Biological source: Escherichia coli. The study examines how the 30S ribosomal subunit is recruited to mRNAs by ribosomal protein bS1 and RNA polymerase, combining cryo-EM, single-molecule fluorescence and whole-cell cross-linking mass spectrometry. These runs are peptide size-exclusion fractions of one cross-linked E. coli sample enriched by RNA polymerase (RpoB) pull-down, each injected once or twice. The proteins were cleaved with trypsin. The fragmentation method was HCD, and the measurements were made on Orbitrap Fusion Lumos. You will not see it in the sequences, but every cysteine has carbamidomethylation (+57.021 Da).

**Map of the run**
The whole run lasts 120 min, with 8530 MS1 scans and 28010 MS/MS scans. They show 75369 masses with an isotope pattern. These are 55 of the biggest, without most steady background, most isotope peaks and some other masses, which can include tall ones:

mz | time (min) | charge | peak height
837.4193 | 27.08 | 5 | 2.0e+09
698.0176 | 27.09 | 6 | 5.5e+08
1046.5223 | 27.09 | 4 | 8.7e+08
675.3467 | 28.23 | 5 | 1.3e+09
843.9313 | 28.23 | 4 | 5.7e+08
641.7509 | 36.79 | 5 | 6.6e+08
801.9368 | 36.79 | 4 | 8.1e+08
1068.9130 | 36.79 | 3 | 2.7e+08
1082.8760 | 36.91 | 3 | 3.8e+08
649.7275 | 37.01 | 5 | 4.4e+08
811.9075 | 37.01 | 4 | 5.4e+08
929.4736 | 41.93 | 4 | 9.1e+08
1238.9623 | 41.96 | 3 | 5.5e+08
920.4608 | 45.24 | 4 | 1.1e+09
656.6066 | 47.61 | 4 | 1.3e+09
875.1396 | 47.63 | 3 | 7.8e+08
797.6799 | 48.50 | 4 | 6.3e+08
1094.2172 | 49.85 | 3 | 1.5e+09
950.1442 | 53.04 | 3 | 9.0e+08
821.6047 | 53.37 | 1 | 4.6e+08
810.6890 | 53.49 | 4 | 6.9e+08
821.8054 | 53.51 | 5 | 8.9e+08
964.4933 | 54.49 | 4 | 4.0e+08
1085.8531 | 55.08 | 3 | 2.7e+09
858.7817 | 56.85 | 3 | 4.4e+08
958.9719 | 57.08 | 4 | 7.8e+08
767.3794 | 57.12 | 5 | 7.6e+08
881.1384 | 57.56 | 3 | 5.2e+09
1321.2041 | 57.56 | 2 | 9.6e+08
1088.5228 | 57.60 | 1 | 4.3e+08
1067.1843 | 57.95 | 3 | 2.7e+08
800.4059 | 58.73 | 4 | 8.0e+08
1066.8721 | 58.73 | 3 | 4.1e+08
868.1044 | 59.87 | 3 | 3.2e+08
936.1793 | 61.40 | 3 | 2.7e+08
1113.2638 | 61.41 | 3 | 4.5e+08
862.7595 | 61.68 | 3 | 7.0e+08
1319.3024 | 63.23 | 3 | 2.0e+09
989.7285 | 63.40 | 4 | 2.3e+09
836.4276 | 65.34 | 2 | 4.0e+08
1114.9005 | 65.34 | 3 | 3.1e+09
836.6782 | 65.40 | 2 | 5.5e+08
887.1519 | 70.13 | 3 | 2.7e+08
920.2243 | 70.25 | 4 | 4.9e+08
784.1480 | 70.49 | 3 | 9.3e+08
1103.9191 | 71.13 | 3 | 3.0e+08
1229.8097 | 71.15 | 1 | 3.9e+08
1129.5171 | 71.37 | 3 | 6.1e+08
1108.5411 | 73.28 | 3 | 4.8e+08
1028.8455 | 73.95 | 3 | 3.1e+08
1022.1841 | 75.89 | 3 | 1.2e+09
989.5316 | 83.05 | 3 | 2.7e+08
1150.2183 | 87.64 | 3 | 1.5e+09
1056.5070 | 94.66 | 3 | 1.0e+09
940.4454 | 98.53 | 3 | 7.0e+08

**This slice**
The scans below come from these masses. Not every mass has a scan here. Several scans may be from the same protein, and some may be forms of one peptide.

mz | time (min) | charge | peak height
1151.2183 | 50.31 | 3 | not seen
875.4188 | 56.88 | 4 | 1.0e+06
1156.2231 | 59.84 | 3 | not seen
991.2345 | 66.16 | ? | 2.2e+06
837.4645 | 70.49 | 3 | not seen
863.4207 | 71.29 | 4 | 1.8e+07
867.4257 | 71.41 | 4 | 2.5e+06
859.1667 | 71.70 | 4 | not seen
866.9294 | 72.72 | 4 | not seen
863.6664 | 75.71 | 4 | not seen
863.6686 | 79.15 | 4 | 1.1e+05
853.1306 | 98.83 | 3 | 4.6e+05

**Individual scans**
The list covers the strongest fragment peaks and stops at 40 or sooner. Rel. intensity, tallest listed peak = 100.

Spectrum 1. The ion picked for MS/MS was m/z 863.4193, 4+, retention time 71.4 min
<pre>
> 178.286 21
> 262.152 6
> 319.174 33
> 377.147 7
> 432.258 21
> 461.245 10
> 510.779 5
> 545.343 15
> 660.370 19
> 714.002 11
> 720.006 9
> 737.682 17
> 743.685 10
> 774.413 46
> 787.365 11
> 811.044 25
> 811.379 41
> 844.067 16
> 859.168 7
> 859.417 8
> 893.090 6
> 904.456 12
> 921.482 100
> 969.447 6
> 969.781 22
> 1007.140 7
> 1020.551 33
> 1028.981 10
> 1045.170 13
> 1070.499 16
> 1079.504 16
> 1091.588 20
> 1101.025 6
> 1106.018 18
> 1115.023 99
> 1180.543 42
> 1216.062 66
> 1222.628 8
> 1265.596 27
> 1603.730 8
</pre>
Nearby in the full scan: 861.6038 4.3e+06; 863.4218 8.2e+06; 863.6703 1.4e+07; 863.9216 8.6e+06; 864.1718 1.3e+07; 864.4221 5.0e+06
Top candidate: SLEANNGHDGTWIAHPGLADTAMAVFNDILGSR (strong)
Source protein: Malate synthase A (aceB, P08997)
Matched peaks: y2 at 262.152 | y3 at 319.174 | int FND at 377.147 | y4 at 432.258 | y8^2+ at 461.245 | y9^2+ at 510.779 | y5 at 545.343 | y6 at 660.370 | b21^3+ at 720.006 | b22^3+ at 743.685 | y7 at 774.413 | b23^3+ at 787.365 | b24^3+ at 811.044 | b24^3+ 13C at 811.379 | b25^3+ at 844.067 | precursor-17^4+ at 859.168 | precursor-17^4+ 13C at 859.417 | b26^3+ at 893.090 | y8-17 at 904.456 | y8 at 921.482 | b28^3+ at 969.447 | b29^3+ at 1007.140 | y9 at 1020.551 | b20^2+ at 1028.981 | b21-18^2+ at 1070.499 | b21^2+ at 1079.504 | y10 at 1091.588 | b22-18^2+ at 1106.018 | b22^2+ at 1115.023 | b23^2+ at 1180.543 | b24^2+ at 1216.062 | y11 at 1222.628 | b25^2+ at 1265.596 | b15 at 1603.730

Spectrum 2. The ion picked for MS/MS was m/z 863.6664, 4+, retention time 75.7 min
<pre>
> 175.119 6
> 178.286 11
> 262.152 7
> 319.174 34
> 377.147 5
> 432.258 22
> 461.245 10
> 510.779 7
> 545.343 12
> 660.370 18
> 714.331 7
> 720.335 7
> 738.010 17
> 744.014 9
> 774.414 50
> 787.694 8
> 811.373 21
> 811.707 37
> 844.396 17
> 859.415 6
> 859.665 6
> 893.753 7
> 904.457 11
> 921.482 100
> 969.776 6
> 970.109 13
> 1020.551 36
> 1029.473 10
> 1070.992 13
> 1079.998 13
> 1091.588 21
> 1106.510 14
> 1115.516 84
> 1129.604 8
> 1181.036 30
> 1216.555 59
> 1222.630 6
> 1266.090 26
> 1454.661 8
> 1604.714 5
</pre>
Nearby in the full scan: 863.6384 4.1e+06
Against scan 1, this peptide measures about 0.99 Da heavier. The peaks in common include that scan's y6, y7, y8, y8^2+, y9, y9^2+, y10 and y11. Shifted by that mass, divided by the ion's charge: scan 1's b15 to 1604.714, b20^2+ to 1029.473, b21^2+ to 1079.998, b21^3+ to 720.335, b22^2+ to 1115.516.
Top candidate: SLEANN(+0.98)GHDGTWIAHPGLADTAMAVFNDILGSR (weak); SLEAN(+0.98)NGHDGTWIAHPGLADTAMAVFNDILGSR (very weak)
Same sequence; the site is what is uncertain.
Source protein: Malate synthase A (aceB, P08997), if the peptide is right
Matched peaks, assuming the first: y1 at 175.119 | y2 at 262.152 | y3 at 319.174 | int FND at 377.147 | y4 at 432.258 | y8^2+ at 461.245 | y9^2+ at 510.779 | y5 at 545.343 | y6 at 660.370 | b21^3+ at 720.335 | b22^3+ at 744.014 | y7 at 774.414 | b23^3+ at 787.694 | b24^3+ at 811.373 | b24^3+ 13C at 811.707 | b25^3+ at 844.396 | precursor-17^4+ at 859.415 | precursor-17^4+ 13C at 859.665 | y8-17 at 904.457 | y8 at 921.482 | b28^3+ at 969.776 | b28^3+ 13C at 970.109 | y9 at 1020.551 | b20^2+ at 1029.473 | b21-18^2+ at 1070.992 | b21^2+ at 1079.998 | y10 at 1091.588 | b22-18^2+ at 1106.510 | b22^2+ at 1115.516 | b23^2+ at 1181.036 | b24^2+ at 1216.555 | y11 at 1222.630 | b25^2+ at 1266.090 | b15 at 1604.714

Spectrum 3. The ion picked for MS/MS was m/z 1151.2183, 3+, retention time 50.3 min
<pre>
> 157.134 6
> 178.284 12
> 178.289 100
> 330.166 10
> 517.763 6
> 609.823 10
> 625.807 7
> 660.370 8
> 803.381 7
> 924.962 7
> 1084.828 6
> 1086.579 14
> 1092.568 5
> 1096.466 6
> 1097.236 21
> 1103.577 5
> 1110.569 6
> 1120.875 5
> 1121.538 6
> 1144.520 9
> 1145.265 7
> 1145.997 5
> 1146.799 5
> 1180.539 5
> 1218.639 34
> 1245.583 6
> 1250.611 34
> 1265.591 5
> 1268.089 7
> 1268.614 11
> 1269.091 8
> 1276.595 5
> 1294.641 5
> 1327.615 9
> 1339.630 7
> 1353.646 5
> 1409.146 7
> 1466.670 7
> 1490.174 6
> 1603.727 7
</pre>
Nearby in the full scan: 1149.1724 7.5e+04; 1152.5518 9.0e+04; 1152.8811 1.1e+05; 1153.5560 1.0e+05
Relative to scan 1, this peptide measures about 0.98 Da heavier. Shared peaks include that scan's b15, b23^2+, b25^2+ and y6. Moved by the same mass: scan 1's y10 to 1092.568.
Top candidate: SLEANNGHDGTWIAHPGLADTAMAVFN(+0.98)DILGSR (strong)
Source protein: Malate synthase A (aceB, P08997)
Matched peaks: b3 at 330.166 | y6 at 660.370 | y18^2+ at 924.962 | y10 at 1092.568 | b11 at 1096.466 | b23^2+ at 1180.539 | b25^2+ at 1265.591 | y12 at 1294.641 | b14 at 1466.670 | b15 at 1603.727

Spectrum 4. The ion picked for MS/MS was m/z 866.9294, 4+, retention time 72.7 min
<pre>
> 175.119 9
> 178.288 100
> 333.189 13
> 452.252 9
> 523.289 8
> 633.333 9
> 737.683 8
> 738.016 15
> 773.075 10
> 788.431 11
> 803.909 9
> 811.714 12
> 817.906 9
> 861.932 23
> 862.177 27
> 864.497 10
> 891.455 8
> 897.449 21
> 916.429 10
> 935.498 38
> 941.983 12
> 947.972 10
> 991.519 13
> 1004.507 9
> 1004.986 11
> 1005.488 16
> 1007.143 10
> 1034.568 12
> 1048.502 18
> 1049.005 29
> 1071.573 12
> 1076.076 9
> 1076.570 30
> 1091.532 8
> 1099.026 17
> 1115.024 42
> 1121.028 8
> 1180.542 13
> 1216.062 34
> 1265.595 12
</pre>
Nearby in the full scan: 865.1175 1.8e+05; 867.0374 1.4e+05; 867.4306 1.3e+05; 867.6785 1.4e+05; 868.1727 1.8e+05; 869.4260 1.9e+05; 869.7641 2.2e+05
Top candidate: SLEANNGHDGTWIAHPGLADTAMAVFND(+14.02)ILGSR (very weak); SLEANNGHDGTWIAHPGLADTAMAVFNDILGSR(+14.02) (very weak)
Same sequence; the site is what is uncertain.
Source protein: Malate synthase A (aceB, P08997), if the peptide is right
Matched peaks, assuming the first: y1 at 175.119 | y7 at 788.431 | y8 at 935.498 | y9 at 1034.568 | b22^2+ at 1115.024 | b23^2+ at 1180.542 | b24^2+ at 1216.062 | b25^2+ at 1265.595

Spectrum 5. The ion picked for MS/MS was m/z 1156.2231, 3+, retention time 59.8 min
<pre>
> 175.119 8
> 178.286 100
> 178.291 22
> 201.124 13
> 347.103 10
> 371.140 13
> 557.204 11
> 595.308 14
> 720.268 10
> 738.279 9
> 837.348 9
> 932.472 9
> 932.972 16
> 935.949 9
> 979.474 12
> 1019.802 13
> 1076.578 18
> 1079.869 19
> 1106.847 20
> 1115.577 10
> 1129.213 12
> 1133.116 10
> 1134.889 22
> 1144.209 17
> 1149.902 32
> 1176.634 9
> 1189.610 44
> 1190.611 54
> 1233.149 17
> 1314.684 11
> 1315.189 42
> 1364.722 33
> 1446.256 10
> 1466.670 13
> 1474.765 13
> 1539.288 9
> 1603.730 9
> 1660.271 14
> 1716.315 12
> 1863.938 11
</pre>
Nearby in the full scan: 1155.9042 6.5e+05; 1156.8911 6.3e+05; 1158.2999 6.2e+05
Compared with scan 3, this peptide measures about 15.01 Da heavier. The peaks in common include scan 3's b14 and b15. Shifted by that mass, divided by the ion's charge: that scan's y18^2+ to 932.472.
Top candidate: SLEANNGHDGTWIAHPGLADTAM(+15.99)AVFNDILGSR (weak)
Source protein: Malate synthase A (aceB, P08997), if the peptide is right
Matched peaks: y1 at 175.119 | b2 at 201.124 | y18^2+ at 932.472 | y18^2+ 13C at 932.972 | b18^2+ at 935.949 | precursor-64^3+ at 1134.889 | b14 at 1466.670 | b15 at 1603.730 | y18 at 1863.938

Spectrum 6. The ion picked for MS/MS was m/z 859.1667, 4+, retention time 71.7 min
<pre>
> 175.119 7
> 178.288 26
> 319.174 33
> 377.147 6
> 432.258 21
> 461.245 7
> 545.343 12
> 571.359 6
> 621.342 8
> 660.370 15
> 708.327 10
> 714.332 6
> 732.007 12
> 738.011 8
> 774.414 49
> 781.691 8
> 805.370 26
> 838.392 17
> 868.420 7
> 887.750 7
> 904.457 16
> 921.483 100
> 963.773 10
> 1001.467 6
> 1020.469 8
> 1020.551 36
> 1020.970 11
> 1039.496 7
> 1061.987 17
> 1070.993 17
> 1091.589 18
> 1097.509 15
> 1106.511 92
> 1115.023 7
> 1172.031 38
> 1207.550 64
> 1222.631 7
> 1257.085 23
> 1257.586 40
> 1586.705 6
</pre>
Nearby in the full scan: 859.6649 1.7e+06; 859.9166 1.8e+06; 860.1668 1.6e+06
Top candidate: SLEAN(-17.03)NGHDGTWIAHPGLADTAMAVFNDILGSR (very weak); SLEANN(-17.03)GHDGTWIAHPGLADTAMAVFNDILGSR (very weak)
Same sequence; the site is what is uncertain.
Source protein: Malate synthase A (aceB, P08997), if the peptide is right
Matched peaks, assuming the first: y1 at 175.119 | y3 at 319.174 | int FND at 377.147 | y4 at 432.258 | y8^2+ at 461.245 | y5 at 545.343 | y6 at 660.370 | b21^3+ at 714.332 | b22^3+ at 738.011 | y7 at 774.414 | b23^3+ at 781.691 | b24^3+ at 805.370 | b25^3+ at 838.392 | y8-17 at 904.457 | y8 at 921.483 | b28^3+ at 963.773 | b29^3+ at 1001.467 | b20^2+ at 1020.469 | y9 at 1020.551 | b20^2+ 13C at 1020.970 | b21-18^2+ at 1061.987 | b21^2+ at 1070.993 | y10 at 1091.589 | b22-18^2+ at 1097.509 | b22^2+ at 1106.511 | b23^2+ at 1172.031 | b24^2+ at 1207.550 | y11 at 1222.631 | b25^2+ at 1257.085 | b25^2+ 13C at 1257.586 | b15 at 1586.705

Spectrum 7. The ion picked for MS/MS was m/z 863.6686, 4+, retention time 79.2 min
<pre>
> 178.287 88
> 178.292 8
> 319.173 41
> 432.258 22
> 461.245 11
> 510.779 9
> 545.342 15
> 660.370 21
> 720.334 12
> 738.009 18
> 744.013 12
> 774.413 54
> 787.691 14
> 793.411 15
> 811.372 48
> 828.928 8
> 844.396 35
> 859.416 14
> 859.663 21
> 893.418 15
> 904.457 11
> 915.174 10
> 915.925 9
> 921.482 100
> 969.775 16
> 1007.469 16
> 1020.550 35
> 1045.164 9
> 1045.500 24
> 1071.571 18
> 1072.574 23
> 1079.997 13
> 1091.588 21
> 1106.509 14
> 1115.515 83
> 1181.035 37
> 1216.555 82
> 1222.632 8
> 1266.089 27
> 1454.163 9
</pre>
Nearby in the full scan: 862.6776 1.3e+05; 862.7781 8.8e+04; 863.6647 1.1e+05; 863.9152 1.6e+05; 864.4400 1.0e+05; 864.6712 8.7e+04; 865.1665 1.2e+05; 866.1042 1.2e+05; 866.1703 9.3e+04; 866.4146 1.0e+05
Against scan 1, the neutral mass is about 1.00 Da heavier. The peaks in common include scan 1's y6, y7, y8, y8^2+, y9, y9^2+, y10 and y11. Shifted by that mass, divided by the ion's charge: scan 1's b21^2+ to 1079.997, b21^3+ to 720.334, b22^2+ to 1115.515, b22^3+ to 744.013, b23^2+ to 1181.035.
Top candidate: SLEANN(+0.98)GHDGTWIAHPGLADTAMAVFNDILGSR (moderate); SLEAN(+0.98)NGHDGTWIAHPGLADTAMAVFNDILGSR (very weak)
Same sequence; the site is what is uncertain.
Source protein: Malate synthase A (aceB, P08997)
Matched peaks, assuming the first: y3 at 319.173 | y4 at 432.258 | y8^2+ at 461.245 | y9^2+ at 510.779 | y5 at 545.342 | y6 at 660.370 | b21^3+ at 720.334 | b22^3+ at 744.013 | y7 at 774.413 | b23^3+ at 787.691 | b24^3+ at 811.372 | b25^3+ at 844.396 | precursor-17^4+ at 859.416 | precursor-17^4+ 13C at 859.663 | b26^3+ at 893.418 | y8-17 at 904.457 | y8 at 921.482 | b28^3+ at 969.775 | b29^3+ at 1007.469 | y9 at 1020.550 | b30^3+ at 1045.164 | b30^3+ 13C at 1045.500 | b21^2+ at 1079.997 | y10 at 1091.588 | b22-18^2+ at 1106.509 | b22^2+ at 1115.515 | b23^2+ at 1181.035 | b24^2+ at 1216.555 | y11 at 1222.632 | b25^2+ at 1266.089 | b28^2+ at 1454.163

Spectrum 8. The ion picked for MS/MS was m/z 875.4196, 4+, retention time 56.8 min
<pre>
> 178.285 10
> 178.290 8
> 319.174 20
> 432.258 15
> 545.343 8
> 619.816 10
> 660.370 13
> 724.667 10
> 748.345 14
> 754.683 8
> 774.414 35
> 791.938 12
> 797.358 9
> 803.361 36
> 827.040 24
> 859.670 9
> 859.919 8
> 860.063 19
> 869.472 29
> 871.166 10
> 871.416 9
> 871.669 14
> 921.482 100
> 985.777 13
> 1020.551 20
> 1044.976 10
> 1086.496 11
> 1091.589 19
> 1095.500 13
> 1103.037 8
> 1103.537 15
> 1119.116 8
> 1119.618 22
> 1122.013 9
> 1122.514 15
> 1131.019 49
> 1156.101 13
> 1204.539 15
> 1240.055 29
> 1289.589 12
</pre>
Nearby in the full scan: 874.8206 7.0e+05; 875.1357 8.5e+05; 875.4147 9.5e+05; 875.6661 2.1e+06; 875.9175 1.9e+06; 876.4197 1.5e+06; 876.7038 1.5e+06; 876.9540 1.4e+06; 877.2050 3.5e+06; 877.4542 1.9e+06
Top candidate: SLEANNGHDGTW(+31.99)IAHPGLADTAM(+15.99)AVFNDILGSR (very weak)
Source protein: Malate synthase A (aceB, P08997), if the peptide is right
Matched peaks: y3 at 319.174 | y4 at 432.258 | y5 at 545.343 | y11^2+ at 619.816 | y6 at 660.370 | y7 at 774.414 | b23^3+ at 803.361 | b24^3+ at 827.040 | b25^3+ at 860.063 | precursor-17^4+ at 871.166 | precursor-17^4+ 13C at 871.416 | precursor-17^4+ 13C2 at 871.669 | y8 at 921.482 | y9 at 1020.551 | b20^2+ at 1044.976 | b21-18^2+ at 1086.496 | y10 at 1091.589 | b21^2+ at 1095.500 | b22-18^2+ at 1122.013 | b22-17^2+ at 1122.514 | b22^2+ at 1131.019 | b23^2+ at 1204.539 | b24^2+ at 1240.055 | b25^2+ at 1289.589

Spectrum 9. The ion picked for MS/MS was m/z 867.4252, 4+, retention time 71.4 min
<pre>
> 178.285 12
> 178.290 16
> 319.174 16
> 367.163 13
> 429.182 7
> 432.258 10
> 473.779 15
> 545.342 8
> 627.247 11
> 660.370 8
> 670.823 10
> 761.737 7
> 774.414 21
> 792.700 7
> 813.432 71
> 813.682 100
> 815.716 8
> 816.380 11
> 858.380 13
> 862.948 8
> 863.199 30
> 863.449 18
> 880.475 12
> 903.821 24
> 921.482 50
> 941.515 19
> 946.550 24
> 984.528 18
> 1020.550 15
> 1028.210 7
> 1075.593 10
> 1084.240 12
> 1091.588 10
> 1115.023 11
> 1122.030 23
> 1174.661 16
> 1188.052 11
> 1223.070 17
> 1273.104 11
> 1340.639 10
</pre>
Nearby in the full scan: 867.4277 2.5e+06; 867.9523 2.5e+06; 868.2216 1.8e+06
Compared with scan 1, the neutral mass is about 16.02 Da heavier. The peaks in common include scan 1's y3, y4, y5, y6, y7, y8, y9 and y10. Moved by the same mass, divided by the ion's charge: that scan's b23^3+ to 792.700, b24^3+ to 816.380.
Top candidate: SLEANNGHDGTWIAHPGLADTAM(+15.99)AVFNDILGSR (strong)
Source protein: Malate synthase A (aceB, P08997)
Matched peaks: y3 at 319.174 | y4 at 432.258 | y5 at 545.342 | y6 at 660.370 | y7 at 774.414 | b23^3+ at 792.700 | b24^3+ at 816.380 | y8 at 921.482 | y9 at 1020.550 | y10 at 1091.588 | b22^2+ at 1115.023

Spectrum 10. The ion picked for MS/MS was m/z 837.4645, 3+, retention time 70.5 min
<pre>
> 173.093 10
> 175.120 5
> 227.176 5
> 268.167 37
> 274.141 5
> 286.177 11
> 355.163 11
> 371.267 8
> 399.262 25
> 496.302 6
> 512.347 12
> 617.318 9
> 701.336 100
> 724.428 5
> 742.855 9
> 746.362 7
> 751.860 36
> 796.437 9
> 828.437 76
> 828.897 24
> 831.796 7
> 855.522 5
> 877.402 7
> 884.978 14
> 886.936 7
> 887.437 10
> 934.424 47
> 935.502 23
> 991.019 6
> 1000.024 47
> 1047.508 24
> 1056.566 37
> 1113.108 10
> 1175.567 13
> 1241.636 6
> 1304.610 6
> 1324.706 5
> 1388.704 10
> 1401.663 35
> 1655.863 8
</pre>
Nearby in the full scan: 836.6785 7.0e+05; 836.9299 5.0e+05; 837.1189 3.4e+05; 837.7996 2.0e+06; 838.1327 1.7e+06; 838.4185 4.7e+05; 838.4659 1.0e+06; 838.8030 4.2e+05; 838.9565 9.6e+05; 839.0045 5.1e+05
Top candidate: ATLLIETLPAVFQM(+15.99)DEILHALR (very strong)
Source protein: Malate synthase A (aceB, P08997)
Matched peaks: b2 at 173.093 | y1 at 175.120 | int LL at 227.176 | b3-18 at 268.167 | b3 at 286.177 | a4 at 371.267 | b4 at 399.262 | y4 at 496.302 | b5 at 512.347 | b7-18 at 724.428 | y14-64^2+ at 796.437 | y14^2+ at 828.437 | precursor-17^3+ at 831.796 | b8 at 855.522 | y15^2+ at 884.978 | y16^2+ at 935.502 | y17-18^2+ at 991.019 | y17^2+ at 1000.024 | y18^2+ at 1056.566 | y19^2+ at 1113.108 | y10 at 1241.636 | y11-64 at 1324.706 | y11 at 1388.704 | y14 at 1655.863

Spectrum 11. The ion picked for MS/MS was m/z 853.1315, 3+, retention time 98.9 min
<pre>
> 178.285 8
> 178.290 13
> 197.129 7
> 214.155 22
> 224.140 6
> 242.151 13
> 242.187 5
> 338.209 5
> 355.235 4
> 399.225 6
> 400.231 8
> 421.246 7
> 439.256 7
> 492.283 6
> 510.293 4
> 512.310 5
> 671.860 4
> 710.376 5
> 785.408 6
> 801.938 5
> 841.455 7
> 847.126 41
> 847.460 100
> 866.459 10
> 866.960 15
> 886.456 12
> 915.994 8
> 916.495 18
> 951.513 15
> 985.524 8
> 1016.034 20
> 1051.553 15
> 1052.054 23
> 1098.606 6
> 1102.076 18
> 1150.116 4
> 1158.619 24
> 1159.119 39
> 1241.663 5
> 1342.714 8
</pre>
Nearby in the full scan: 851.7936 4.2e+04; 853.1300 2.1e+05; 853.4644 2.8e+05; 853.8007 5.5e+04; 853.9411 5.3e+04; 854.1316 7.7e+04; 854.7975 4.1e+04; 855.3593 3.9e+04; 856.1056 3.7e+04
Top candidate: QILTAEAVEFLTE(+14.02)LVTHFTPQR (strong)
Source protein: Malate synthase A (aceB, P08997)
Matched peaks: a2 at 214.155 | b2-18 at 224.140 | b2 at 242.151 | b3-17 at 338.209 | b3 at 355.235 | y3 at 400.231 | b4-17 at 439.256 | b5-17 at 510.293 | y11^2+ at 671.860 | b7-17 at 710.376 | y6 at 785.408 | y13^2+ at 801.938 | precursor-18^3+ at 847.126 | precursor-17^3+ at 847.460 | y14^2+ at 866.459 | y14^2+ 13C at 866.960 | y7 at 886.456 | y15^2+ at 915.994 | y16^2+ at 951.513 | y8 at 985.524 | y17^2+ at 1016.034 | y18^2+ at 1051.553 | y18^2+ 13C at 1052.054 | y9 at 1098.606 | y19^2+ at 1102.076 | y20^2+ at 1158.619 | y20^2+ 13C at 1159.119 | y10 at 1241.663 | y11 at 1342.714

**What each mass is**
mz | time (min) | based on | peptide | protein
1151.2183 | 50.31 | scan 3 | SLEANNGHDGTWIAHPGLADTAMAVFN(+0.98)DILGSR | aceB
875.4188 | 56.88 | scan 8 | SLEANNGHDGTW(+31.99)IAHPGLADTAM(+15.99)AVFNDILGSR (only a guess) | aceB, if the peptide is right
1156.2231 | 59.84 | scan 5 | SLEANNGHDGTWIAHPGLADTAM(+15.99)AVFNDILGSR (uncertain) | aceB, if the peptide is right
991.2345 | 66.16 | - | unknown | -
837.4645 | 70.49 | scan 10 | ATLLIETLPAVFQM(+15.99)DEILHALR | aceB
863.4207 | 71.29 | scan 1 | SLEANNGHDGTWIAHPGLADTAMAVFNDILGSR | aceB
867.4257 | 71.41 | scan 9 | SLEANNGHDGTWIAHPGLADTAM(+15.99)AVFNDILGSR | aceB
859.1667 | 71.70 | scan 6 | SLEAN(-17.03)NGHDGTWIAHPGLADTAMAVFNDILGSR (only a guess) | aceB, if the peptide is right
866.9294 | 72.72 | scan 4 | SLEANNGHDGTWIAHPGLADTAMAVFND(+14.02)ILGSR (only a guess) | aceB, if the peptide is right
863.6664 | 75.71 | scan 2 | SLEANN(+0.98)GHDGTWIAHPGLADTAMAVFNDILGSR (uncertain) | aceB, if the peptide is right
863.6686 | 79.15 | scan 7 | SLEANN(+0.98)GHDGTWIAHPGLADTAMAVFNDILGSR (site uncertain) | aceB
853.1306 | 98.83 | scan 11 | QILTAEAVEFLTE(+14.02)LVTHFTPQR | aceB

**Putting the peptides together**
- Scans 1, 3, 7, 9, 10 and 11: 3 peptides of Malate synthase A (aceB, P08997). These scans cover residues 23-44, 245-266 and 354-386 of its 533 residues. Scans 2, 4, 5, 6 and 8 may belong here too.